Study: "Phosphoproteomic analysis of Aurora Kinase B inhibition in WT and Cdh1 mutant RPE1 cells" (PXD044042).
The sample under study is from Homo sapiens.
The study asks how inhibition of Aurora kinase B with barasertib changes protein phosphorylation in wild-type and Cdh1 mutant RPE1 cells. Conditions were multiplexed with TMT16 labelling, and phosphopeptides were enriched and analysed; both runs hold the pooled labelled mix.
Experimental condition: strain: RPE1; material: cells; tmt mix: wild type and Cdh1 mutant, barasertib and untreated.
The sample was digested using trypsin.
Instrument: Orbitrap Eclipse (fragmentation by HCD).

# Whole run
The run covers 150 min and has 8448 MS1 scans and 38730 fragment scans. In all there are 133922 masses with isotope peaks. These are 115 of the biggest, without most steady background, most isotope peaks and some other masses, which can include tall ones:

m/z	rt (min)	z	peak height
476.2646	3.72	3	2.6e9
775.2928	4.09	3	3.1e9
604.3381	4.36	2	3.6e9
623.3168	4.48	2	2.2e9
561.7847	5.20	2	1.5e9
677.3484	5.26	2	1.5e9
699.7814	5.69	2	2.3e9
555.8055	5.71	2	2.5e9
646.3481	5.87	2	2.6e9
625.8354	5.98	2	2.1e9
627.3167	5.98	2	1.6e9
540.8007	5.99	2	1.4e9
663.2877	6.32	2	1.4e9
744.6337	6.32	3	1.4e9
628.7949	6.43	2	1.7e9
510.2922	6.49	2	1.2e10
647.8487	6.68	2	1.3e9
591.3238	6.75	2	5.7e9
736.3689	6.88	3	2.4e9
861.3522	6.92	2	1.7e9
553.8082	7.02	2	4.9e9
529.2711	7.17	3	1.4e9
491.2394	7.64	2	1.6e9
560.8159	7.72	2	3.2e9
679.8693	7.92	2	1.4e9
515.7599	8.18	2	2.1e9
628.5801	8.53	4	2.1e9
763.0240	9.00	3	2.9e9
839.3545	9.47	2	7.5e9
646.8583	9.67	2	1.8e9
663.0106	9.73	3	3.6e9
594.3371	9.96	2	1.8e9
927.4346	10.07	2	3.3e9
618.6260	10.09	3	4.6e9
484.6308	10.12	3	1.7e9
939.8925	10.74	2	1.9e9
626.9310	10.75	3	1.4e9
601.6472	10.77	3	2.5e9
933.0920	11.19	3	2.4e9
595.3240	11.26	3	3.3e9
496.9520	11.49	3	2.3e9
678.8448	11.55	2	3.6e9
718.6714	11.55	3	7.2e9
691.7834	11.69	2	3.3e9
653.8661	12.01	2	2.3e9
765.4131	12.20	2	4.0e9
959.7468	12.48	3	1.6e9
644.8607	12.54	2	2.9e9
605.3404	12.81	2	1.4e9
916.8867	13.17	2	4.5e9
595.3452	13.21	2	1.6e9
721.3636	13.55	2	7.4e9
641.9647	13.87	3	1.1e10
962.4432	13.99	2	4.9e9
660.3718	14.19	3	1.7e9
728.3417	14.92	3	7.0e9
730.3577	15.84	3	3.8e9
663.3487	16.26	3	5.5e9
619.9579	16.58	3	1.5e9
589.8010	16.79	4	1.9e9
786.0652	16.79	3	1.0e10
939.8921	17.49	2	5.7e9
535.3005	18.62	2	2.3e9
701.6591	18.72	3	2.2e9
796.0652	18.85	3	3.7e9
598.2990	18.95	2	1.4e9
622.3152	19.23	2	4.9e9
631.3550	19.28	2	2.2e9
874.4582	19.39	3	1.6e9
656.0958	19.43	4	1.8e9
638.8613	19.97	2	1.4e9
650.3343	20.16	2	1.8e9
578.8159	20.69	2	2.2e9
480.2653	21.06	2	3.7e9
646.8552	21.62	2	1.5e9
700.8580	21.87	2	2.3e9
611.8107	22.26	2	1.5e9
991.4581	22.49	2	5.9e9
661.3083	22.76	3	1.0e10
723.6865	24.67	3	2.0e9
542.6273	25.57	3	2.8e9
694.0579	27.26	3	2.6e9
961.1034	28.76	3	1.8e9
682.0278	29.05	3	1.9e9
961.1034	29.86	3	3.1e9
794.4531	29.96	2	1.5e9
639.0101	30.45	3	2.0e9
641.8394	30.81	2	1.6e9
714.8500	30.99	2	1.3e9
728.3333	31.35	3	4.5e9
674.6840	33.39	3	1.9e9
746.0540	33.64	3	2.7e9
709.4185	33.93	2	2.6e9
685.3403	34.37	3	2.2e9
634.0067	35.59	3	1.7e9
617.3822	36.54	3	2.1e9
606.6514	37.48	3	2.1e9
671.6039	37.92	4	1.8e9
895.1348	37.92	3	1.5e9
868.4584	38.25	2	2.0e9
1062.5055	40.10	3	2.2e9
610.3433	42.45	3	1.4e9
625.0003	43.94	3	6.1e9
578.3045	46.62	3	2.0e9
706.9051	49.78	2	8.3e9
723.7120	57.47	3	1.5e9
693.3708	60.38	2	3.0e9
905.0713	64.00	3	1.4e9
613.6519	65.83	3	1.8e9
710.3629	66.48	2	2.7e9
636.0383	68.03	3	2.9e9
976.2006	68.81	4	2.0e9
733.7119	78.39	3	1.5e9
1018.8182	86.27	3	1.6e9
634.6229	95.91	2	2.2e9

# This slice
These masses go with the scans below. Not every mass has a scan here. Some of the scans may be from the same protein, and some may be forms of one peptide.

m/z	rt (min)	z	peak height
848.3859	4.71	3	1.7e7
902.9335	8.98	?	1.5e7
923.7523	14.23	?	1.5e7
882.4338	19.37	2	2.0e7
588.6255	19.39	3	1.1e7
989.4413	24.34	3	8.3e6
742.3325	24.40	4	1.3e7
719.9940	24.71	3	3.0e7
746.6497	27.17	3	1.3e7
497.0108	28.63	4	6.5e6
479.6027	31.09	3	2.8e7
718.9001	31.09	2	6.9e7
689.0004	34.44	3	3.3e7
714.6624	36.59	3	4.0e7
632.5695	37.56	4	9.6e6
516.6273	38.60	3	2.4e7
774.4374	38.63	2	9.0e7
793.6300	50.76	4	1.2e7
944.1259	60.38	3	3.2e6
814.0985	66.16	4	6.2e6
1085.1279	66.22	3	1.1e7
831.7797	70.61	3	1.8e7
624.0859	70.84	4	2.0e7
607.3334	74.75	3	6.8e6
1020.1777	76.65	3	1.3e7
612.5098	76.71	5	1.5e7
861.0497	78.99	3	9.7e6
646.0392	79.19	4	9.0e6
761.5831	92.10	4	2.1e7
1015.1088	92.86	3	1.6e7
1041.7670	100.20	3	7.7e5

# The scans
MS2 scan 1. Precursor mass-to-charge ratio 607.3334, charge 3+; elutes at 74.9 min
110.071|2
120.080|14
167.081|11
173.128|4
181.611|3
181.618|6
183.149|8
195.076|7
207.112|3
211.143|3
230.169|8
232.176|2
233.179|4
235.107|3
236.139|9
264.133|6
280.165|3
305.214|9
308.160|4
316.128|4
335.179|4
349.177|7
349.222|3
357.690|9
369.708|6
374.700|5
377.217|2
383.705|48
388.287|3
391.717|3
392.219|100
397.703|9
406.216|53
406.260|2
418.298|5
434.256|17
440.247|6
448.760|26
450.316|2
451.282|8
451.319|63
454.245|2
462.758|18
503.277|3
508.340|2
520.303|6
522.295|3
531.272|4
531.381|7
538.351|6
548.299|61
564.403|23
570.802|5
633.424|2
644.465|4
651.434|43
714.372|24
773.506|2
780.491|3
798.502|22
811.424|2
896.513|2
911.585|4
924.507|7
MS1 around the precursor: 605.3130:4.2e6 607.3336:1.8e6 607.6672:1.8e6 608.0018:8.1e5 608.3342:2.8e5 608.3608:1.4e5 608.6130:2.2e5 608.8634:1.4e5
Possible identities:
1. [+304.2071]-ENPS[+79.9663]PLFSIK[+304.2071] | almost certain
Protein: PHD and RING finger domain-containing protein 1 (PHRF1, Q9P1Y6)
Assigned peaks:
Imm-F 120.080
intact tag 305.214
a1 406.260
b1 434.256
y1 451.319
a2 520.303
b2-NH3 531.272
b2 548.299
y2 564.403
y3-H2O 633.424
y3 651.434
b4-H3PO4 714.372
y4-H2O 780.491
y4 798.502
b5-H3PO4 811.424
y5 911.585
b6-H3PO4 924.507

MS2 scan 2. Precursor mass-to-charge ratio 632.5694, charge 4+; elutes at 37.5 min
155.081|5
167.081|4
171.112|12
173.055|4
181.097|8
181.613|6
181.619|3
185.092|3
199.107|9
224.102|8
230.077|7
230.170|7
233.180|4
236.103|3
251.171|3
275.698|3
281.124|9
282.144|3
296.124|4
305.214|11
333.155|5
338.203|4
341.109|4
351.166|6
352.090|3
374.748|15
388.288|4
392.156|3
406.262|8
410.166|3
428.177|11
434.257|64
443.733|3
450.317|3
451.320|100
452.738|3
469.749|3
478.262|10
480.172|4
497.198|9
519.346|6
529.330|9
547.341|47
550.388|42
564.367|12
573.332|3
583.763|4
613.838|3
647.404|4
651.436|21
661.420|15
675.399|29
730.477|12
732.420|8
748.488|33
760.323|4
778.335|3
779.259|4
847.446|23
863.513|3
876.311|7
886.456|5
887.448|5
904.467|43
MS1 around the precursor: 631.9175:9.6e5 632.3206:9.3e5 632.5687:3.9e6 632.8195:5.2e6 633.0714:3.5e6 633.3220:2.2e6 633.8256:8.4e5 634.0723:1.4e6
Possible identities:
1. [+304.2071]-ELQGDGPPSS[+79.9663]PTNDPTVK[+304.2071] | more likely than not
2. [+304.2071]-ELQGDGPPS[+79.9663]SPTNDPTVK[+304.2071] | less likely
3. [+304.2071]-ELQGDGPPSSPT[+79.9663]NDPTVK[+304.2071] | less likely
Protein: Chromodomain-helicase-DNA-binding protein 3 (CHD3, Q12873)
Assigned peaks (best match):
GP internal 155.081
PS-H2O internal 167.081
PT-CO internal 171.112
GD internal 173.055
PT-H2O internal 181.097
PS internal 185.092
PT internal 199.107
ND internal 230.077
y2++ 275.698
PPS internal 282.144
intact tag 305.214
PSS[+79.9663] internal 352.090
y4++ 374.748
a1 406.262
PTND internal 428.177
b1 434.257
y1 451.320
a2 519.346
b2-H2O 529.330
b2 547.341
y2 550.388
a3 647.404
y3 651.436
b3 675.399
y4-H2O 730.477
b4 732.420
y4 748.488
b5 847.446
y5 863.513
b6-H2O 886.456
b6-NH3 887.448
b6 904.467

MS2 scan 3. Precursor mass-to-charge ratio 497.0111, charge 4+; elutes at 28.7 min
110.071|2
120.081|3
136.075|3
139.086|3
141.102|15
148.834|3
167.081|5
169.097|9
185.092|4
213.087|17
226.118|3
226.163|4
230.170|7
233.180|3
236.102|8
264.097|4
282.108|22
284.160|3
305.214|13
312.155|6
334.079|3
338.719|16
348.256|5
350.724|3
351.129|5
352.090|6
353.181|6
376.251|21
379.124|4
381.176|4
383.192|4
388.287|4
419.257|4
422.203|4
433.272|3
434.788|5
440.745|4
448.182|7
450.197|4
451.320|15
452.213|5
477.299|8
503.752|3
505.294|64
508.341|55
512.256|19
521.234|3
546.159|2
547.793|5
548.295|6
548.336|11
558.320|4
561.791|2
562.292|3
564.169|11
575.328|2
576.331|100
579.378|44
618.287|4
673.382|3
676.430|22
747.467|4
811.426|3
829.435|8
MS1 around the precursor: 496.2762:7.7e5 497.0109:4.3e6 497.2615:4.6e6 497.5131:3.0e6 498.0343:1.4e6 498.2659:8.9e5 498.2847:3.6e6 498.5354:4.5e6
Possible identities:
1. [+304.2071]-AEAPSS[+79.9663]PDVAPAGK[+304.2071] | more likely than not
2. [+304.2071]-AEAPS[+79.9663]SPDVAPAGK[+304.2071] | less likely
Protein: PHD and RING finger domain-containing protein 1 (PHRF1, Q9P1Y6)
Assigned peaks (best match):
AP-CO internal 141.102
PS-H2O internal 167.081
AP internal 169.097
PS internal 185.092
PD internal 213.087
PAG internal 226.118
y1++ 226.163
intact tag 305.214
PDV internal 312.155
PSS[+79.9663]-H2O internal 334.079
y4++ 338.719
a1 348.256
PSS[+79.9663] internal 352.090
y11++++ 353.181
b1 376.251
PDVA internal 383.192
y1 451.320
a2 477.299
b2 505.294
y2 508.341
a3 548.336
b3-H2O 558.320
PSS[+79.9663]PD internal 564.169
b3 576.331
y3 579.378
b4 673.382
y4 676.430
y5 747.467
b6-H3PO4 829.435

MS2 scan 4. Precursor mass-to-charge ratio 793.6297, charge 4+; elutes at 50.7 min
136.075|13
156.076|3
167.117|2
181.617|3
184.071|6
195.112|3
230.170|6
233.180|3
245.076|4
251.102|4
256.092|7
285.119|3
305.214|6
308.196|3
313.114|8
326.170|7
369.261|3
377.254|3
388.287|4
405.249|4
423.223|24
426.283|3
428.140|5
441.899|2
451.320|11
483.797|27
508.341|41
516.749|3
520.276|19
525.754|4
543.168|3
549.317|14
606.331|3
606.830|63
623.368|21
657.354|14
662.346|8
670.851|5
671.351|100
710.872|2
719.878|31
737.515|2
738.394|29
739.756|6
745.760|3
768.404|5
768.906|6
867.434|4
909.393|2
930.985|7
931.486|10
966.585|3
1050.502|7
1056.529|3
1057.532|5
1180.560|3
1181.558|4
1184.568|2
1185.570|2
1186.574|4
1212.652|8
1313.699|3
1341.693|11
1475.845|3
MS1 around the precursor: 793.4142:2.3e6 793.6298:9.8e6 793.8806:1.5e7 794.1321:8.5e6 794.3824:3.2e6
Possible identities:
1. [+304.2071]-K[+304.2071]NDMDEPPPLDYGS[+79.9663]GEDDGK[+304.2071] | highly likely
2. [+304.2071]-K[+304.2071]NDMDEPPPLDY[+79.9663]GSGEDDGK[+304.2071] | less likely
Protein: Chromodomain-helicase-DNA-binding protein 3 (CHD3, Q12873)
Assigned peaks (best match):
Imm-Y 136.075
PP-CO internal 167.117
PP internal 195.112
DE internal 245.076
intact tag 305.214
PPL internal 308.196
PLD internal 326.170
b1++ 369.261
PPPL internal 405.249
PPLD internal 423.223
b2++ 426.283
y1 451.320
b3++ 483.797
y2 508.341
PPPLD internal 520.276
y8-H3PO4++ 525.754
b4++ 549.317
b5++ 606.830
y3 623.368
b6-H2O++ 662.346
b6++ 671.351
b7-H2O++ 710.872
b7++ 719.878
b1 737.515
y4 738.394
b8++ 768.404
b8++ M+1 768.906
y5 867.434
b11++ 930.985
b11++ M+1 931.486
b3 966.585
y8-H3PO4 1050.502
b5 1212.652
a6 1313.699
b6 1341.693

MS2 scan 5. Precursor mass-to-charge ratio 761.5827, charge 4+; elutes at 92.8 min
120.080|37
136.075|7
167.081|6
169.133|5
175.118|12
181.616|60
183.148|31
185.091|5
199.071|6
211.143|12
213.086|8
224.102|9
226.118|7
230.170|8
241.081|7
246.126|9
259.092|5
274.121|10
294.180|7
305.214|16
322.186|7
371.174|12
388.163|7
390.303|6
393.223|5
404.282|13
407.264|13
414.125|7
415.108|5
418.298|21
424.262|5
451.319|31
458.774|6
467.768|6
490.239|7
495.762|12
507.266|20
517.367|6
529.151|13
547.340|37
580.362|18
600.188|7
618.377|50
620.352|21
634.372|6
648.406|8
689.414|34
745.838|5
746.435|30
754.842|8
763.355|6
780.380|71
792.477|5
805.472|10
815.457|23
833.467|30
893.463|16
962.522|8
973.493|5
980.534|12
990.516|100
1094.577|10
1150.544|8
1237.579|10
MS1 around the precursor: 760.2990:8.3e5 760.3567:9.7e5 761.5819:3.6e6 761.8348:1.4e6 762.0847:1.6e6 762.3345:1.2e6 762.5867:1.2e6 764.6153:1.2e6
Possible identities:
1. [+304.2071]-LEAAGSFNS[+79.9663]DDDAESC[+57.0215]PIC[+57.0215]LNAFR | highly likely
Protein: PHD and RING finger domain-containing protein 1 (PHRF1, Q9P1Y6)
Assigned peaks:
Imm-F 120.080
y1 175.118
PI-CO internal 183.148
PI internal 211.143
IC[+57.0215]-CO internal 246.126
IC[+57.0215] internal 274.121
intact tag 305.214
y2 322.186
C[+57.0215]PI internal 371.174
C[+57.0215]LN internal 388.163
a1 390.303
y3 393.223
b1 418.298
y4-NH3 490.239
y8++ 495.762
y4 507.266
b2 547.340
b3 618.377
y5 620.352
b4 689.414
b5 746.435
y6-NH3 763.355
y6 780.380
a6 805.472
b6-H2O 815.457
b6 833.467
y7 893.463
b7-H2O 962.522
y8-NH3 973.493
b7 980.534
y8 990.516
b8 1094.577
y9 1150.544
y10 1237.579

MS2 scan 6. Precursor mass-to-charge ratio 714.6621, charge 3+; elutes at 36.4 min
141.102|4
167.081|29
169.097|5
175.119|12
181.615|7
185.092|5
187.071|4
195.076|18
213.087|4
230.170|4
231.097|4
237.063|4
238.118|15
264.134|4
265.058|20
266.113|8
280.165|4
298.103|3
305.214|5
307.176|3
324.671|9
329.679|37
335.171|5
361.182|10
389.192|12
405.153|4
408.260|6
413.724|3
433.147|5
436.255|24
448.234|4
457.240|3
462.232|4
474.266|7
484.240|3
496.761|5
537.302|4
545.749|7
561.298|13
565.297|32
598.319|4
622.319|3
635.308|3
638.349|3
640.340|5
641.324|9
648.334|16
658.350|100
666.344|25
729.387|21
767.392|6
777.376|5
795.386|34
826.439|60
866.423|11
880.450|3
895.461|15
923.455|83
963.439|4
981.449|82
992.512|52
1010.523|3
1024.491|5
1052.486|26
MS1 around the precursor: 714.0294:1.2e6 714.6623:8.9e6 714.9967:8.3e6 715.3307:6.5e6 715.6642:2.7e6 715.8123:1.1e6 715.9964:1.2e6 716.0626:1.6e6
Possible identities:
1. [+304.2071]-METEADAPS[+79.9663]PAPSLGER | almost certain
Protein: Chromodomain-helicase-DNA-binding protein 3 (CHD3, Q12873)
Assigned peaks:
AP-CO internal 141.102
PS-H2O internal 167.081
AP internal 169.097
y1 175.119
PS internal 185.092
AD internal 187.071
ET-H2O internal 213.087
ET internal 231.097
PS[+79.9663]-CO internal 237.063
PS[+79.9663] internal 265.058
intact tag 305.214
y6++ 329.679
y3 361.182
a1 408.260
y8++ 413.724
APS[+79.9663]P internal 433.147
b1 436.255
y9-H3PO4++ 448.234
y4-NH3 457.240
y4 474.266
PSLGE internal 484.240
y10-H3PO4++ 496.761
a2 537.302
y10++ 545.749
y5 561.298
b2 565.297
a3 638.349
y6-H2O 640.340
y6-NH3 641.324
b3-H2O 648.334
y6 658.350
b3 666.344
y7 729.387
a4 767.392
b4-H2O 777.376
b4 795.386
y8 826.439
b5 866.423
y9-H3PO4 895.461
b6-H2O 963.439
b6 981.449
y10-H3PO4 992.512
a7 1024.491
b7 1052.486

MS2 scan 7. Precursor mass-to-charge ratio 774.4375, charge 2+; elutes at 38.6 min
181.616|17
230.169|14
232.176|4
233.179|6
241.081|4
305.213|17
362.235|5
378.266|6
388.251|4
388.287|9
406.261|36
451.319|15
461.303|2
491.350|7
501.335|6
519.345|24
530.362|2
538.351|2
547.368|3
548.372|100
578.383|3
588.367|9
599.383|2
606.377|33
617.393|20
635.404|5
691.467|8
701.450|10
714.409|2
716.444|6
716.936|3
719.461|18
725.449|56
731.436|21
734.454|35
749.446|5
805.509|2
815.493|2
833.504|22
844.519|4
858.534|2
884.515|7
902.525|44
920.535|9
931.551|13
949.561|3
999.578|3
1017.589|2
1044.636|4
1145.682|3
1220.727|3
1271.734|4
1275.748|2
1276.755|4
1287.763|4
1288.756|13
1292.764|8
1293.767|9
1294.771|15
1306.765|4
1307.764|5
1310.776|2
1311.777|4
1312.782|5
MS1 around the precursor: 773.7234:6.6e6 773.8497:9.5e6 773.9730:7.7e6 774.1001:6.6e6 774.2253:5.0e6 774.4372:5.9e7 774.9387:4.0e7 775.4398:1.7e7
Possible identities:
1. [+304.2071]-TISINS[+79.9663]PK[+304.2071] | almost certain
Protein: PHD and RING finger domain-containing protein 1 (PHRF1, Q9P1Y6)
Assigned peaks:
intact tag 305.213
a1 378.266
b1 406.261
y1 451.319
a2 491.350
b2-H2O 501.335
b2 519.345
y2-H2O 530.362
y2 548.372
a3 578.383
b3-H2O 588.367
b3 606.377
y3-H3PO4 617.393
a4 691.467
b4-H2O 701.450
b4 719.461
parent-H3PO4++ 725.449
y4-H3PO4 731.436
a5 805.509
b5-H2O 815.493
b5 833.504
y5-H3PO4 844.519
b6-H3PO4 902.525
y6-H3PO4 931.551
b7-H3PO4 999.578
y7-H3PO4 1044.636

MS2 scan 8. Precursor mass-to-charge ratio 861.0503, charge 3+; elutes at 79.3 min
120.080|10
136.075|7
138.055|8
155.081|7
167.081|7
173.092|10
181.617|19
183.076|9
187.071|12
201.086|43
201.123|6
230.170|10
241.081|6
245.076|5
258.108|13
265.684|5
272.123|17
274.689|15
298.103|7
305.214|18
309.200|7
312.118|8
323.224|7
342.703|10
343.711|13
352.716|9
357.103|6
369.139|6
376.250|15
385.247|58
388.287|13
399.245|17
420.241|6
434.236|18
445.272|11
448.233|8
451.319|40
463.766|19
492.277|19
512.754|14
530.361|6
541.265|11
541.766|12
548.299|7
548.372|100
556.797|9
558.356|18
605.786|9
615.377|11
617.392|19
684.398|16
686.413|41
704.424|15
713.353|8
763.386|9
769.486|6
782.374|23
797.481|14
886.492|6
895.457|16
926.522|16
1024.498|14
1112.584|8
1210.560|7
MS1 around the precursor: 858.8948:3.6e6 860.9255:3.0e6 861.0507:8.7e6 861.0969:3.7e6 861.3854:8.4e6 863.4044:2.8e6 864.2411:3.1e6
Possible identities:
1. [+304.2071]-EEEEEYEEEGEEEGEK[+304.2071] | highly likely
Protein: Chromodomain-helicase-DNA-binding protein 3 (CHD3, Q12873)
Assigned peaks:
Imm-Y 136.075
intact tag 305.214
y5++ 448.233
y1 451.319
y6++ 512.754
y7++ 541.265
y7++ M+1 541.766
y8++ 605.786
y5 895.457
y6 1024.498
y8 1210.560

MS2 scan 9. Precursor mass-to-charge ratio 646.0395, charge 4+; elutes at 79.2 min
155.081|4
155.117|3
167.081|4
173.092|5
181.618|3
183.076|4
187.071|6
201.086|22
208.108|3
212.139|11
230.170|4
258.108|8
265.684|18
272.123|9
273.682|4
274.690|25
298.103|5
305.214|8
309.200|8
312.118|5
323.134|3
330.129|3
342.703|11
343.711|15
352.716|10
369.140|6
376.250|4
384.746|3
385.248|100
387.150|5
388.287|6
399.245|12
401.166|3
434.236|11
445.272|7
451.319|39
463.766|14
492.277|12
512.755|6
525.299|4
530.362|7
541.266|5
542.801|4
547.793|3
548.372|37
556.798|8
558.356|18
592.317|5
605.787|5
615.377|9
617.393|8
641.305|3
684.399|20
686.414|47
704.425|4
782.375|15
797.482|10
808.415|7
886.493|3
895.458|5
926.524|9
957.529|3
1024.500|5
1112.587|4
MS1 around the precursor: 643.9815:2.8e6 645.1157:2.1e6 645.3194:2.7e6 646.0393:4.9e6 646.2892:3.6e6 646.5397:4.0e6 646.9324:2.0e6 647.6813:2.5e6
The same neutral mass as scan 8, in a different charge state and at about the same time. The peaks in common include scan 8's y1, y5, y6, y6++, y7++ and y8++.
Possible identities:
1. [+304.2071]-EEEEEYEEEGEEEGEK[+304.2071] | highly likely
Protein: Chromodomain-helicase-DNA-binding protein 3 (CHD3, Q12873)
Assigned peaks:
intact tag 305.214
y1 451.319
y6++ 512.755
y7++ 541.266
y8++ 605.787
y5 895.458
y6 1024.500

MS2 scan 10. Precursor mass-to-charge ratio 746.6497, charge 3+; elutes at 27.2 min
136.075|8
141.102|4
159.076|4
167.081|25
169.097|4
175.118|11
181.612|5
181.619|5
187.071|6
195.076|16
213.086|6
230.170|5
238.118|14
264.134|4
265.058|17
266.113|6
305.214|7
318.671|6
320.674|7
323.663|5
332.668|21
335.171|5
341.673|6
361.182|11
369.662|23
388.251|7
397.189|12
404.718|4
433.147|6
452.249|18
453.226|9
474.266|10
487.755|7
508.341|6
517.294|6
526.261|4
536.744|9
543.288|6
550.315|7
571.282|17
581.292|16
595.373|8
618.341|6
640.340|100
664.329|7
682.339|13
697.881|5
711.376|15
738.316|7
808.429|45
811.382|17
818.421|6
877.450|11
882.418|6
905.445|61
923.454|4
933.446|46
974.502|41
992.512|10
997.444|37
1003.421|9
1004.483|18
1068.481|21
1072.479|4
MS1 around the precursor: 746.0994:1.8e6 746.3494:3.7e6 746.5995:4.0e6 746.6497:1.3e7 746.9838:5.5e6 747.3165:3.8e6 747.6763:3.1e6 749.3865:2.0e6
Compared with scan 6, the neutral mass is about 95.96 Da heavier. The peaks in common include that scan's y1, y3 and y4.
Possible identities:
1. [+304.2071]-M[+15.9949]ETEADAPS[+79.9663]PAPS[+79.9663]LGER | almost certain
Protein: Chromodomain-helicase-DNA-binding protein 3 (CHD3, Q12873)
Assigned peaks:
AP-CO internal 141.102
AD-CO internal 159.076
AP internal 169.097
y1 175.118
AD internal 187.071
PS[+79.9663] internal 265.058
intact tag 305.214
y6-H3PO4++ 320.674
y3 361.182
y6++ 369.662
y8-H3PO4++ 404.718
APS[+79.9663]P internal 433.147
b1 452.249
y4 474.266
b2-CH4SO 517.294
y10-H3PO4++ 536.744
y5-H3PO4 543.288
b2 581.292
b3-CH4SO 618.341
y6-H3PO4 640.340
b3-H2O 664.329
b3 682.339
y7-H3PO4 711.376
y6 738.316
y8-H3PO4 808.429
b4 811.382
b5-CH4SO 818.421
b5 882.418
b6-CH4SO 933.446
b6 997.444
b7-CH4SO 1004.483
b7 1068.481
y10-H3PO4 1072.479

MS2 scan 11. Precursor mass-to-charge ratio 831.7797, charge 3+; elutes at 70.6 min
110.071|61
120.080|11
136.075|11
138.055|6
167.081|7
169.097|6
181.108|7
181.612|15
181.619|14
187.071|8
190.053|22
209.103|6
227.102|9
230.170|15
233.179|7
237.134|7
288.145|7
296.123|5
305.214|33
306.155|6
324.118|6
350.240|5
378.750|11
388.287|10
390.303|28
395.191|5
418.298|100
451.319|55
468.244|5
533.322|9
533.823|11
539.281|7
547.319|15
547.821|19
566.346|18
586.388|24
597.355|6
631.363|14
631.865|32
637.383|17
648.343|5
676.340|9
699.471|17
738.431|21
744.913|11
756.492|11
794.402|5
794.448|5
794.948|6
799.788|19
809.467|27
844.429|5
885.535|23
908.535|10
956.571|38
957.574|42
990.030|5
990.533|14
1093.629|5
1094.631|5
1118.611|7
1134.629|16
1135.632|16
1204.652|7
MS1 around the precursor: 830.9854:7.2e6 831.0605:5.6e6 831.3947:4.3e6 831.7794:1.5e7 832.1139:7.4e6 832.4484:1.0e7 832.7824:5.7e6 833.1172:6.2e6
Possible identities:
1. [+304.2071]-LPALGEAHVS[+79.9663]PEVATADK[+304.2071] | almost certain
Protein: PHD and RING finger domain-containing protein 1 (PHRF1, Q9P1Y6)
Assigned peaks:
Imm-H 110.071
PA internal 169.097
AH-CO internal 181.108
GE internal 187.071
AH internal 209.103
PE internal 227.102
HV internal 237.134
intact tag 305.214
a1 390.303
b1 418.298
y1 451.319
PALGE internal 468.244
PALGEA internal 539.281
b8++ 547.319
b8++ M+1 547.821
y2 566.346
b3 586.388
b10-H3PO4++ 631.363
y3 637.383
b4 699.471
y4 738.431
b5 756.492
y5 809.467
b6 885.535
y6 908.535
b7 956.571
b7 M+1 957.574
b8 1093.629
b8 M+1 1094.631
y8 1134.629
y8 M+1 1135.632

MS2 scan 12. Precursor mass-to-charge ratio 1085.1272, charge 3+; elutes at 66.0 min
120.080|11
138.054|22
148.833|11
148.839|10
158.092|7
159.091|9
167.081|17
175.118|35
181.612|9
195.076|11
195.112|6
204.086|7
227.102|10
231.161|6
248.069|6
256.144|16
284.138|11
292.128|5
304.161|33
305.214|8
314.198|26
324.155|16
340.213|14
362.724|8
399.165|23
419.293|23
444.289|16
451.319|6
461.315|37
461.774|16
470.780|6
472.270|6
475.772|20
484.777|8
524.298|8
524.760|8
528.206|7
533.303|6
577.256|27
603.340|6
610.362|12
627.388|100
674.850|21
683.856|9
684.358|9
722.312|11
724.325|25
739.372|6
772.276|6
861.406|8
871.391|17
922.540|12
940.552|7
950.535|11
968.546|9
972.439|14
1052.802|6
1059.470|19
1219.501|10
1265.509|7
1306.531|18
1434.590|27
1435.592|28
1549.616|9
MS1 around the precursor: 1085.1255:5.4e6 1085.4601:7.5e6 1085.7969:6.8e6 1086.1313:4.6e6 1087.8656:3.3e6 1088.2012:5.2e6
Possible identities:
1. [+304.2071]-RPS[+79.9663]PPEPWDEEDGASC[+57.0215]STFFGSEER | almost certain
Protein: PHD and RING finger domain-containing protein 1 (PHRF1, Q9P1Y6)
Assigned peaks:
Imm-F 120.080
y1-NH3 158.092
Imm-W 159.091
y1 175.118
PP internal 195.112
PE internal 227.102
b1++ 231.161
SC[+57.0215] internal 248.069
PW-CO internal 256.144
PW internal 284.138
FGS internal 292.128
y2 304.161
intact tag 305.214
b3-H3PO4++ 314.198
PPE internal 324.155
b4-H3PO4++ 362.724
PWD internal 399.165
b1 461.315
b6-H3PO4++ 475.772
b7-H3PO4++ 524.298
b6++ 524.760
EPWD internal 528.206
y5 577.256
b3-H3PO4 627.388
b9-H3PO4++ 674.850
PPEPWD internal 722.312
y6 724.325
b10-H3PO4++ 739.372
PWDEED internal 772.276
b12-H3PO4++ 861.406
y7 871.391
b6-H3PO4 950.535
y8 972.439
y9 1059.470
y10 1219.501
y11 1306.531
y13 1434.590
y13 M+1 1435.592
y14 1549.616

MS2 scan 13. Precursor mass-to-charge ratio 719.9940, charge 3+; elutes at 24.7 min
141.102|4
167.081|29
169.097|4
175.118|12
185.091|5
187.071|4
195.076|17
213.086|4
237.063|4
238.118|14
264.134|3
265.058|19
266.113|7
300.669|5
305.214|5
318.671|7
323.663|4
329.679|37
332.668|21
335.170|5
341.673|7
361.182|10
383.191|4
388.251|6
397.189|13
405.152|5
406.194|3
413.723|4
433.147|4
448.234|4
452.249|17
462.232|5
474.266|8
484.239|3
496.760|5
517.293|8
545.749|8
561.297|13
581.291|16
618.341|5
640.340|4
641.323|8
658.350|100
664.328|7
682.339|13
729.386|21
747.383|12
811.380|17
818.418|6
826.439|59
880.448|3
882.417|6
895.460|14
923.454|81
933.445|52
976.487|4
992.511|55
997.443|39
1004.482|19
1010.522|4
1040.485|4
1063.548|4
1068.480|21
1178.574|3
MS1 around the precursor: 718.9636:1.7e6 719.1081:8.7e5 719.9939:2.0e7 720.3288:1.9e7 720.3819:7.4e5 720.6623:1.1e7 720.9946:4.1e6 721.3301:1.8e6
Against scan 10, this peptide measures about 79.97 Da lighter. Shared peaks include scan 10's b3, b4, b5, b6, b7, y1, y3 and y4. Moved by the same mass, divided by the ion's charge: that scan's y6 to 658.350, y6++ to 329.679.
Possible identities:
1. [+304.2071]-M[+15.9949]ETEADAPS[+79.9663]PAPSLGER | almost certain
Protein: Chromodomain-helicase-DNA-binding protein 3 (CHD3, Q12873)
Assigned peaks:
AP-CO internal 141.102
PS-H2O internal 167.081
AP internal 169.097
y1 175.118
PS internal 185.091
AD internal 187.071
PS[+79.9663]-CO internal 237.063
PS[+79.9663] internal 265.058
intact tag 305.214
y6++ 329.679
y3 361.182
y8++ 413.723
APS[+79.9663]P internal 433.147
y9-H3PO4++ 448.234
b1 452.249
y4 474.266
PSLGE internal 484.239
y10-H3PO4++ 496.760
b2-CH4SO 517.293
y10++ 545.749
y5 561.297
b2 581.291
b3-CH4SO 618.341
y6-H2O 640.340
y6-NH3 641.323
y6 658.350
b3-H2O 664.328
b3 682.339
y7 729.386
b4-CH4SO 747.383
b4 811.380
b5-CH4SO 818.418
y8 826.439
b5 882.417
y9-H3PO4 895.460
b6-CH4SO 933.445
y10-H3PO4 992.511
b6 997.443
b7-CH4SO 1004.482
a7 1040.485
y11-H3PO4 1063.548
b7 1068.480
y12-H3PO4 1178.574

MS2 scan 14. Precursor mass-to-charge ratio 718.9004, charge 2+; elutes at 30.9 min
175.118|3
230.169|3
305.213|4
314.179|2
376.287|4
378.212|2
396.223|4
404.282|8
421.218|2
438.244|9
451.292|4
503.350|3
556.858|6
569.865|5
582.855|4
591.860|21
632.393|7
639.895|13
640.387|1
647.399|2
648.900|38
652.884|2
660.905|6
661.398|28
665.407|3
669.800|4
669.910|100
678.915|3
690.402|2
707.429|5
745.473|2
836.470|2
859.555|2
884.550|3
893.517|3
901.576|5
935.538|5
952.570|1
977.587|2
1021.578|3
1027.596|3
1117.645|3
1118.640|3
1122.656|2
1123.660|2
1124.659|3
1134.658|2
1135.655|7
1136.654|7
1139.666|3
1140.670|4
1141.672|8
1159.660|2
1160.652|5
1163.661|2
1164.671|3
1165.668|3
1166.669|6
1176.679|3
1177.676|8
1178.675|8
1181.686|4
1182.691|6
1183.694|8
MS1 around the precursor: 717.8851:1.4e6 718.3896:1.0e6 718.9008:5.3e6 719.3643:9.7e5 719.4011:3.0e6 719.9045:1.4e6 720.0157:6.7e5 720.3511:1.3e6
Possible identities:
1. [+304.2071]-VVELRPPS[+79.9663]R | almost certain
Protein: PHD and RING finger domain-containing protein 1 (PHRF1, Q9P1Y6)
Assigned peaks:
y1 175.118
intact tag 305.213
a1 376.287
b1 404.282
y4-H3PO4 438.244
b5++ 451.292
b2 503.350
b8-H3PO4++ 582.855
b3 632.393
parent-H3PO4++ 669.910
y6-H3PO4 707.429
b4 745.473
y7-H3PO4 836.470
b5-NH3 884.550
b5 901.576
y8-H3PO4 935.538

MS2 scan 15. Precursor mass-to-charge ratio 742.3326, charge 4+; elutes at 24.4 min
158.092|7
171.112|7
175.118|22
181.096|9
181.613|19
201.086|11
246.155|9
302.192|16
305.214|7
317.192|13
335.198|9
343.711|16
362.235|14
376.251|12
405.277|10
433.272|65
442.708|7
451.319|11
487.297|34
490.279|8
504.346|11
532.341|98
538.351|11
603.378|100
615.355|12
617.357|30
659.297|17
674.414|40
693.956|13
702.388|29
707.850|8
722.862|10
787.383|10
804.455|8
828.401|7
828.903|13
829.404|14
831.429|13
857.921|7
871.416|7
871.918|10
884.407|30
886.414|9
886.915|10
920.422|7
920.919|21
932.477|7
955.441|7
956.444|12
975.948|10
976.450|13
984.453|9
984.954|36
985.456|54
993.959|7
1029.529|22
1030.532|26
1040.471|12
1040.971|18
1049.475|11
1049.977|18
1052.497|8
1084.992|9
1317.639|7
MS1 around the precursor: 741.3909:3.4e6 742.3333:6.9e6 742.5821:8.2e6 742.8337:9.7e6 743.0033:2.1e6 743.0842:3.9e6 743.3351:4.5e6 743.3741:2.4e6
Possible identities:
1. [+304.2071]-GAVAAEGAS[+79.9663]DT[+79.9663]EREEPTESQGLAAR | almost certain
Protein: PHD and RING finger domain-containing protein 1 (PHRF1, Q9P1Y6)
Assigned peaks:
y1-NH3 158.092
AV internal 171.112
y1 175.118
AE internal 201.086
y2 246.155
intact tag 305.214
y3 317.192
b1 362.235
a2 405.277
b2 433.272
y5 487.297
a3 504.346
b3 532.341
b4 603.378
y6 615.355
b5 674.414
y7 702.388
y15-H3PO4++ 828.401
y15-H3PO4++ M+1 828.903
y15-H3PO4++ M+2 829.404
y8 831.429
y9 932.477
y10 1029.529
y10 M+1 1030.532

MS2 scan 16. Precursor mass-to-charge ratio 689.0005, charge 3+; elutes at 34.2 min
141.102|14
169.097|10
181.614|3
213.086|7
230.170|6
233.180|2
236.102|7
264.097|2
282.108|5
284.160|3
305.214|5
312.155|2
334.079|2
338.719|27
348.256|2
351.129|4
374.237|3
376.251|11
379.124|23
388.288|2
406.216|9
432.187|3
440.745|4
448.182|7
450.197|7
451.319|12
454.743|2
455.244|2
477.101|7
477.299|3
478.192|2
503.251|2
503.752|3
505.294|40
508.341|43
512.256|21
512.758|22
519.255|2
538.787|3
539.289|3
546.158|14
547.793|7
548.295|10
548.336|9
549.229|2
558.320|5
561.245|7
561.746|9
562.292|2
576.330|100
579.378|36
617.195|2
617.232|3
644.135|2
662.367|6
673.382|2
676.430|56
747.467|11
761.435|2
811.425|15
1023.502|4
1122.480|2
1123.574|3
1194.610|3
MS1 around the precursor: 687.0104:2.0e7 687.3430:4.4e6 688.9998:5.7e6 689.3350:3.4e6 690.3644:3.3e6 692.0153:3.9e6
Possible identities:
1. [+304.2071]-AEAPS[+79.9663]S[+79.9663]PDVAPAGK[+304.2071] | almost certain
Protein: PHD and RING finger domain-containing protein 1 (PHRF1, Q9P1Y6)
Assigned peaks:
AP-CO internal 141.102
AP internal 169.097
PD internal 213.086
intact tag 305.214
PDV internal 312.155
y4++ 338.719
a1 348.256
y5++ 374.237
b1 376.251
y1 451.319
a2 477.299
b2 505.294
y2 508.341
a3 548.336
b3-H2O 558.320
b3 576.330
y3 579.378
PS[+79.9663]S[+79.9663]PD internal 644.135
b4 673.382
y4 676.430
y5 747.467

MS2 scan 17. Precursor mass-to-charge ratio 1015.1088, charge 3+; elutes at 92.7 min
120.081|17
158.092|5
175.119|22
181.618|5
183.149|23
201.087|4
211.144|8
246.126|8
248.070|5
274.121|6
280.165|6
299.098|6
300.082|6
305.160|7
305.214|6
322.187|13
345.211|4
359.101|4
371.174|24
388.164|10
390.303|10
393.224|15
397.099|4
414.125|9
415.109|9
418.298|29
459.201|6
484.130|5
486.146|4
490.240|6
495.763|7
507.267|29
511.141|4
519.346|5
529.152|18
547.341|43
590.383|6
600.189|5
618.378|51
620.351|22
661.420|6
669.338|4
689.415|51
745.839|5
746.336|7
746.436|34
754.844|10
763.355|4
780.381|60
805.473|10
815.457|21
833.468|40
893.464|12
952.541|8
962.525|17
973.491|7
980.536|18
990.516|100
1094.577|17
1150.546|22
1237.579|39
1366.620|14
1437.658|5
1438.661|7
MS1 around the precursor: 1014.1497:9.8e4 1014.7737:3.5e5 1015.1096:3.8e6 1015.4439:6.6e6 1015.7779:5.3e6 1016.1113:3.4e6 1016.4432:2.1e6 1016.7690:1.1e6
The same neutral mass as scan 5, in a different charge state and at about the same time. Recurring here: that scan's y4, y5, y6, y7, y8, y8++, y9 and y10.
Possible identities:
1. [+304.2071]-LEAAGSFNS[+79.9663]DDDAESC[+57.0215]PIC[+57.0215]LNAFR | almost certain
Protein: PHD and RING finger domain-containing protein 1 (PHRF1, Q9P1Y6)
Assigned peaks:
Imm-F 120.081
y1-NH3 158.092
y1 175.119
PI-CO internal 183.149
EA internal 201.087
PI internal 211.144
IC[+57.0215]-CO internal 246.126
SC[+57.0215] internal 248.070
IC[+57.0215] internal 274.121
y2-NH3 305.160
intact tag 305.214
y2 322.187
C[+57.0215]PI internal 371.174
C[+57.0215]LN internal 388.164
a1 390.303
y3 393.224
b1 418.298
C[+57.0215]LNA internal 459.201
y4-NH3 490.240
y8++ 495.763
y4 507.267
a2 519.346
b2 547.341
a3 590.383
b3 618.378
y5 620.351
a4 661.420
PIC[+57.0215]LNA internal 669.338
b4 689.415
b5 746.436
y6-NH3 763.355
y6 780.381
a6 805.473
b6-H2O 815.457
b6 833.468
y7 893.464
a7 952.541
b7-H2O 962.525
y8-NH3 973.491
b7 980.536
y8 990.516
b8 1094.577
y9 1150.546
y10 1237.579
y11 1366.620
y12 1437.658
y12 M+1 1438.661

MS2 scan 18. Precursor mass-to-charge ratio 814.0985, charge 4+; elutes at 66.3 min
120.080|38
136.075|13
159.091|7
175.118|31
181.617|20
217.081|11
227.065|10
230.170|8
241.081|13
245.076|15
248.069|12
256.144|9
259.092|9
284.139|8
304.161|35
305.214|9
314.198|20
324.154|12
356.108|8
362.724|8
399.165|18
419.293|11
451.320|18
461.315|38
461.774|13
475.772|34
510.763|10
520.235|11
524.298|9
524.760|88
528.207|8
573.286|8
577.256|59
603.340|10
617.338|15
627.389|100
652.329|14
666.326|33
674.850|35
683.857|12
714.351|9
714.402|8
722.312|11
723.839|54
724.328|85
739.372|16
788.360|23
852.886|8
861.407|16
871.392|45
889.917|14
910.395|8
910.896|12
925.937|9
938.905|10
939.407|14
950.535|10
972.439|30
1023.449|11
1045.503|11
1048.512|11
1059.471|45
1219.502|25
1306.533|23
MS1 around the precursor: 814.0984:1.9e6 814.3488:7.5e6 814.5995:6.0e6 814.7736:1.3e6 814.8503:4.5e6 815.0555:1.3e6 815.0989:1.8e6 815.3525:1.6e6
Same neutral mass as scan 12, at another charge and at about the same time. Recurring here: that scan's y2, y5, y6, y7, y8, y9, y10 and y11.
Possible identities:
1. [+304.2071]-RPS[+79.9663]PPEPWDEEDGASC[+57.0215]STFFGSEER | almost certain
Protein: PHD and RING finger domain-containing protein 1 (PHRF1, Q9P1Y6)
Assigned peaks:
Imm-F 120.080
Imm-W 159.091
y1 175.118
SE internal 217.081
DE-H2O internal 227.065
EE-H2O internal 241.081
DE internal 245.076
SC[+57.0215] internal 248.069
PW-CO internal 256.144
EE internal 259.092
PW internal 284.139
y2 304.161
intact tag 305.214
b3-H3PO4++ 314.198
PPE internal 324.154
b4-H3PO4++ 362.724
PWD internal 399.165
b1 461.315
b6-H3PO4++ 475.772
y4 520.235
b7-H3PO4++ 524.298
b6++ 524.760
EPWD internal 528.207
b7++ 573.286
y5 577.256
b8-H3PO4++ 617.338
b3-H3PO4 627.389
b8++ 666.326
b9-H3PO4++ 674.850
PPEPWD internal 722.312
b9++ 723.839
y6 724.328
b10-H3PO4++ 739.372
b10++ 788.360
b11++ 852.886
b12-H3PO4++ 861.407
y7 871.392
b13-H3PO4++ 889.917
b12++ 910.395
b12++ M+1 910.896
b13++ 938.905
b13++ M+1 939.407
b6-H3PO4 950.535
y8 972.439
b6 1048.512
y9 1059.471
y10 1219.502
y11 1306.533

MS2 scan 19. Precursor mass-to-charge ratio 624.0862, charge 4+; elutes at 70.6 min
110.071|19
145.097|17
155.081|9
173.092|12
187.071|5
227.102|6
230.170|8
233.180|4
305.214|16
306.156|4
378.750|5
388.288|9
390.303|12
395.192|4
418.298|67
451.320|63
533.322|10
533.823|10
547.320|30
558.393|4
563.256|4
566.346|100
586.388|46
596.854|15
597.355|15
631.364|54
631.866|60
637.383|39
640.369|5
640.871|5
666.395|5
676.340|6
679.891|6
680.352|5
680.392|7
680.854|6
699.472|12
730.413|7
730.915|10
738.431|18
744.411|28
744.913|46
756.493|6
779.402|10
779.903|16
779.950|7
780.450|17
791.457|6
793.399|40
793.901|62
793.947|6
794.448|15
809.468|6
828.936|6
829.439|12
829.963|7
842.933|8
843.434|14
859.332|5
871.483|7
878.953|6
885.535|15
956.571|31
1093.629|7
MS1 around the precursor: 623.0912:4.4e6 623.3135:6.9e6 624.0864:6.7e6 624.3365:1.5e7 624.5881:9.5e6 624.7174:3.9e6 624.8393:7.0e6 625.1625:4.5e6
The same neutral mass as scan 11, at another charge and at about the same time. The peaks in common include that scan's b7, b8, b8++, y1, y2, y3, y4 and y5.
Possible identities:
1. [+304.2071]-LPALGEAHVS[+79.9663]PEVATADK[+304.2071] | almost certain
Protein: PHD and RING finger domain-containing protein 1 (PHRF1, Q9P1Y6)
Assigned peaks:
Imm-H 110.071
AT-CO internal 145.097
AT-H2O internal 155.081
AT internal 173.092
GE internal 187.071
PE internal 227.102
intact tag 305.214
a1 390.303
b1 418.298
y1 451.320
b8++ 547.320
a3 558.393
y2 566.346
b3 586.388
b9++ 596.854
b9++ M+1 597.355
b10-H3PO4++ 631.364
b10-H3PO4++ M+1 631.866
y3 637.383
b11-H3PO4++ 679.891
b10++ 680.352
b11-H3PO4++ M+1 680.392
b10++ M+1 680.854
b4 699.472
y4 738.431
b12-H3PO4++ 744.411
b12-H3PO4++ M+1 744.913
b5 756.493
y5-H2O 791.457
b12++ 793.399
b12++ M+1 793.901
b13-H3PO4++ 793.947
y5 809.468
b13++ 842.933
b13++ M+1 843.434
b6 885.535
b7 956.571
b8 1093.629

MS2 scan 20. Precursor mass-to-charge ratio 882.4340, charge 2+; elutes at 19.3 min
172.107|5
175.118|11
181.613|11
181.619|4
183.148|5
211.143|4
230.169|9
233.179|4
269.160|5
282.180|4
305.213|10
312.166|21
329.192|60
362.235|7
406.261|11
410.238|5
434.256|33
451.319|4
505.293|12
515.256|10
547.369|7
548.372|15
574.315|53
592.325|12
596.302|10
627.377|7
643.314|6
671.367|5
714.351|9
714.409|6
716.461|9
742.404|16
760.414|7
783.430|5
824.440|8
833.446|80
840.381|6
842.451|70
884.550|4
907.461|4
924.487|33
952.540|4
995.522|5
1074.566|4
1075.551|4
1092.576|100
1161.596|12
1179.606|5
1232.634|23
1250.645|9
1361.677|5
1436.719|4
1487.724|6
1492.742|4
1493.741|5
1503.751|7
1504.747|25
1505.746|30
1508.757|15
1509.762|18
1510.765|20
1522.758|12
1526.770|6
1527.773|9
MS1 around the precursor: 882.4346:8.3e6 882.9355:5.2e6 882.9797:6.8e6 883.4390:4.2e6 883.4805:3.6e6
Possible identities:
1. [+304.2071]-EAS[+79.9663]PAPLAQGEPGR | almost certain
Protein: PHD and RING finger domain-containing protein 1 (PHRF1, Q9P1Y6)
Assigned peaks:
y1 175.118
PL-CO internal 183.148
PL internal 211.143
APL internal 282.180
intact tag 305.213
y3-NH3 312.166
y3 329.192
a1 406.261
PLAQ internal 410.238
b1 434.256
b2 505.293
y5 515.256
b3-H3PO4 574.315
PLAQGE internal 596.302
y6 643.314
b4-H3PO4 671.367
y7 714.351
b5-H3PO4 742.404
parent-H3PO4++ 833.446
b5 840.381
y9-NH3 907.461
y9 924.487
b7-H3PO4 952.540
y10 995.522
y11-H2O 1074.566
y11-NH3 1075.551
y11 1092.576
y12-H3PO4 1161.596
y13-H3PO4 1232.634

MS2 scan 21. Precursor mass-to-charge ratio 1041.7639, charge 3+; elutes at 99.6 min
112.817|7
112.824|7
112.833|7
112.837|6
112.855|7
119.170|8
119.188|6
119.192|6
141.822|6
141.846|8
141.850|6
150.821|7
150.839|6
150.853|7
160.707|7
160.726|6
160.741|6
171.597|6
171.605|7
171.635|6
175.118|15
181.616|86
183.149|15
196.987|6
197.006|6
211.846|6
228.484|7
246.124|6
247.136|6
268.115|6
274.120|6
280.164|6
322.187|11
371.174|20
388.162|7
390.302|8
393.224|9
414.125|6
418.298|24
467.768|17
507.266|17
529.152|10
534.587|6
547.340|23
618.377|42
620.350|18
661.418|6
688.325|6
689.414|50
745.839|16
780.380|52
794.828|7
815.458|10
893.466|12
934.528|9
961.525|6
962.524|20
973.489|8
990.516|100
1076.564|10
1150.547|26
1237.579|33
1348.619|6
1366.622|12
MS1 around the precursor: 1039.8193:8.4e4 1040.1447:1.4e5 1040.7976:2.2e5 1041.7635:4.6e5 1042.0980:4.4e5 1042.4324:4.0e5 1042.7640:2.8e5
Compared with scan 17, this peptide measures about 79.97 Da heavier. Shared peaks include that scan's y4, y5, y6, y7, y8, y9, y10 and y11.
Possible identities:
1. [+304.2071]-LEAAGS[+79.9663]FNS[+79.9663]DDDAESC[+57.0215]PIC[+57.0215]LNAFR | almost certain
Protein: PHD and RING finger domain-containing protein 1 (PHRF1, Q9P1Y6)
Assigned peaks:
y1 175.118
IC[+57.0215] internal 274.120
y2 322.187
C[+57.0215]PI internal 371.174
C[+57.0215]LN internal 388.162
a1 390.302
y3 393.224
b1 418.298
y4 507.266
b2 547.340
b3 618.377
y5 620.350
a4 661.418
b4 689.414
y6 780.380
b6-H3PO4 815.458
y7 893.466
b7-H3PO4 962.524
y8-NH3 973.489
y8 990.516
b8-H3PO4 1076.564
y9 1150.547
y10 1237.579
y11-H2O 1348.619
y11 1366.622

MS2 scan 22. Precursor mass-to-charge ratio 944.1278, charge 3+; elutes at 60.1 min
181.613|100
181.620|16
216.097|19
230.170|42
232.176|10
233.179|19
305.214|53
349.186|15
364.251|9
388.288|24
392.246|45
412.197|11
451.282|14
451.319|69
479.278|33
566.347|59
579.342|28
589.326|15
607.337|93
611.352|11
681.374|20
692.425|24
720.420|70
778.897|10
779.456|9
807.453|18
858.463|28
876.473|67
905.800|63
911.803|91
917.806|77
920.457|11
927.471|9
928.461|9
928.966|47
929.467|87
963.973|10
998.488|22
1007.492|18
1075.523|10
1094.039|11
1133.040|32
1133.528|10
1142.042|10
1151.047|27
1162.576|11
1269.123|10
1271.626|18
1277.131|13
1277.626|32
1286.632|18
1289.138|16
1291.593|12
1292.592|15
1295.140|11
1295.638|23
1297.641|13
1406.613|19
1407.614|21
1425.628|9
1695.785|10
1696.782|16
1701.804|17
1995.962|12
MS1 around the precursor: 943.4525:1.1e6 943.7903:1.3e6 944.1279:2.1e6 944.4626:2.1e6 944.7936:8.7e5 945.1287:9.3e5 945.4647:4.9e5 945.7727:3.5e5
Possible identities:
1. [+304.2071]-SSQLSS[+79.9663]PGFC[+57.0215]NTFRPVDDK[+304.2071] | almost certain
Protein: PHD and RING finger domain-containing protein 1 (PHRF1, Q9P1Y6)
Assigned peaks:
intact tag 305.214
a1 364.251
b1 392.246
a2 451.282
y1 451.319
b2 479.278
y2 566.347
a3 579.342
b3-H2O 589.326
b3 607.337
y3 681.374
a4 692.425
b4 720.420
a5 779.456
b5 807.453
b6-H3PO4 876.473
y13-NH3++ 920.457
b14-H3PO4++ 928.461
y13++ 928.966
y13++ M+1 929.467

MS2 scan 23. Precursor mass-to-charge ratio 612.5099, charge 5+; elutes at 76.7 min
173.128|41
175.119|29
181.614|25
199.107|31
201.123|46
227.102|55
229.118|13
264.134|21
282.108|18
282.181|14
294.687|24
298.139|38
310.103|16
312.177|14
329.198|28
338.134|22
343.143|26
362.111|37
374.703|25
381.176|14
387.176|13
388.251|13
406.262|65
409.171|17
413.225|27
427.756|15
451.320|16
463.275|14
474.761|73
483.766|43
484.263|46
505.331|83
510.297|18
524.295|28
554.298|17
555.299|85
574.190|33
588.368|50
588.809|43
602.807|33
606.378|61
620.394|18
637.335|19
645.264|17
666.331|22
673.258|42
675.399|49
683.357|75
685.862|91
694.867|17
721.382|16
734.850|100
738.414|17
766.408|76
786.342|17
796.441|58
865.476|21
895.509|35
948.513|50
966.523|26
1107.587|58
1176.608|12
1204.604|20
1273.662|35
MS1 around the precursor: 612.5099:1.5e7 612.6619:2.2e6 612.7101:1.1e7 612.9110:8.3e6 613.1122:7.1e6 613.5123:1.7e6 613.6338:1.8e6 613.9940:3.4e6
Possible identities:
1. [+304.2071]-TVTC[+57.0215]VTVVEPEAPPS[+79.9663]PDVLQAATHR | almost certain
Protein: PHD and RING finger domain-containing protein 1 (PHRF1, Q9P1Y6)
Assigned peaks:
VT-CO internal 173.128
y1 175.119
EP-CO internal 199.107
VT internal 201.123
EP internal 227.102
VE internal 229.118
PEA internal 298.139
y2 312.177
PPS[+79.9663] internal 362.111
b1 406.262
y3 413.225
y4 484.263
b2 505.331
y10++ 554.298
y5 555.299
PPS[+79.9663]PD internal 574.190
b3-H2O 588.368
y11-H3PO4++ 588.809
b3 606.378
y12-H3PO4++ 637.335
y6-NH3 666.331
PPS[+79.9663]PDV internal 673.258
y6 683.357
y13-H3PO4++ 685.862
y14-H3PO4++ 721.382
y13++ 734.850
a4 738.414
b4 766.408
y7 796.441
b5 865.476
y8 895.509
b6-H2O 948.513
b6 966.523
y10 1107.587
y11-H3PO4 1176.608
y12-H3PO4 1273.662

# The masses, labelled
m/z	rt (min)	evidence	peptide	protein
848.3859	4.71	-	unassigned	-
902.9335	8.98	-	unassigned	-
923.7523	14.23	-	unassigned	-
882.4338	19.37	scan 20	[+304.2071]-EAS[+79.9663]PAPLAQGEPGR	PHRF1
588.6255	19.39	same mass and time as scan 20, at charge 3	[+304.2071]-EAS[+79.9663]PAPLAQGEPGR	PHRF1
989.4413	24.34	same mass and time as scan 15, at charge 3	[+304.2071]-GAVAAEGAS[+79.9663]DT[+79.9663]EREEPTESQGLAAR	PHRF1
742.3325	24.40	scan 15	[+304.2071]-GAVAAEGAS[+79.9663]DT[+79.9663]EREEPTESQGLAAR	PHRF1
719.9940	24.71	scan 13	[+304.2071]-M[+15.9949]ETEADAPS[+79.9663]PAPSLGER	CHD3
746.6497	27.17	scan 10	[+304.2071]-M[+15.9949]ETEADAPS[+79.9663]PAPS[+79.9663]LGER	CHD3
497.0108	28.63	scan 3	[+304.2071]-AEAPSS[+79.9663]PDVAPAGK[+304.2071] (site uncertain)	PHRF1
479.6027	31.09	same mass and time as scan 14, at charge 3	[+304.2071]-VVELRPPS[+79.9663]R	PHRF1
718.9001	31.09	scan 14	[+304.2071]-VVELRPPS[+79.9663]R	PHRF1
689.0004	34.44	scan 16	[+304.2071]-AEAPS[+79.9663]S[+79.9663]PDVAPAGK[+304.2071]	PHRF1
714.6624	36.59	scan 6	[+304.2071]-METEADAPS[+79.9663]PAPSLGER	CHD3
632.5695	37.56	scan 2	[+304.2071]-ELQGDGPPSS[+79.9663]PTNDPTVK[+304.2071] (site uncertain)	CHD3
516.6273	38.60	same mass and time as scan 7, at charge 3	[+304.2071]-TISINS[+79.9663]PK[+304.2071]	PHRF1
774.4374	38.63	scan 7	[+304.2071]-TISINS[+79.9663]PK[+304.2071]	PHRF1
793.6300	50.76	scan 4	[+304.2071]-K[+304.2071]NDMDEPPPLDYGS[+79.9663]GEDDGK[+304.2071] (site uncertain)	CHD3
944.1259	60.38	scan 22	[+304.2071]-SSQLSS[+79.9663]PGFC[+57.0215]NTFRPVDDK[+304.2071]	PHRF1
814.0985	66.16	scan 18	[+304.2071]-RPS[+79.9663]PPEPWDEEDGASC[+57.0215]STFFGSEER	PHRF1
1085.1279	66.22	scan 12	[+304.2071]-RPS[+79.9663]PPEPWDEEDGASC[+57.0215]STFFGSEER	PHRF1
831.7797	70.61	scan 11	[+304.2071]-LPALGEAHVS[+79.9663]PEVATADK[+304.2071]	PHRF1
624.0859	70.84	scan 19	[+304.2071]-LPALGEAHVS[+79.9663]PEVATADK[+304.2071]	PHRF1
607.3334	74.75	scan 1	[+304.2071]-ENPS[+79.9663]PLFSIK[+304.2071]	PHRF1
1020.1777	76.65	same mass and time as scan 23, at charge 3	[+304.2071]-TVTC[+57.0215]VTVVEPEAPPS[+79.9663]PDVLQAATHR	PHRF1
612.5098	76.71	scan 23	[+304.2071]-TVTC[+57.0215]VTVVEPEAPPS[+79.9663]PDVLQAATHR	PHRF1
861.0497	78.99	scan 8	[+304.2071]-EEEEEYEEEGEEEGEK[+304.2071]	CHD3
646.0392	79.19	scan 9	[+304.2071]-EEEEEYEEEGEEEGEK[+304.2071]	CHD3
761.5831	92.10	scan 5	[+304.2071]-LEAAGSFNS[+79.9663]DDDAESC[+57.0215]PIC[+57.0215]LNAFR	PHRF1
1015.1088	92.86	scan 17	[+304.2071]-LEAAGSFNS[+79.9663]DDDAESC[+57.0215]PIC[+57.0215]LNAFR	PHRF1
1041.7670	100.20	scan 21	[+304.2071]-LEAAGS[+79.9663]FNS[+79.9663]DDDAESC[+57.0215]PIC[+57.0215]LNAFR	PHRF1

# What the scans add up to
- Scans 1, 3, 5, 7, 11, 12, 14, 15, 16, 17, 18, 19, 20, 21, 22 and 23: 11 peptides of PHD and RING finger domain-containing protein 1 (PHRF1, Q9P1Y6). These scans cover residues 93-116, 788-806, 811-820, 862-869, 907-931, 934-992, 1200-1213, 1220-1237 and 1355-1368 of its 1649 residues.
- Scans 2, 4, 6, 8, 9, 10 and 13: 4 peptides of Chromodomain-helicase-DNA-binding protein 3 (CHD3, Q12873). These scans cover residues 434-449, 584-603, 704-721 and 1593-1609 of its 2000 residues.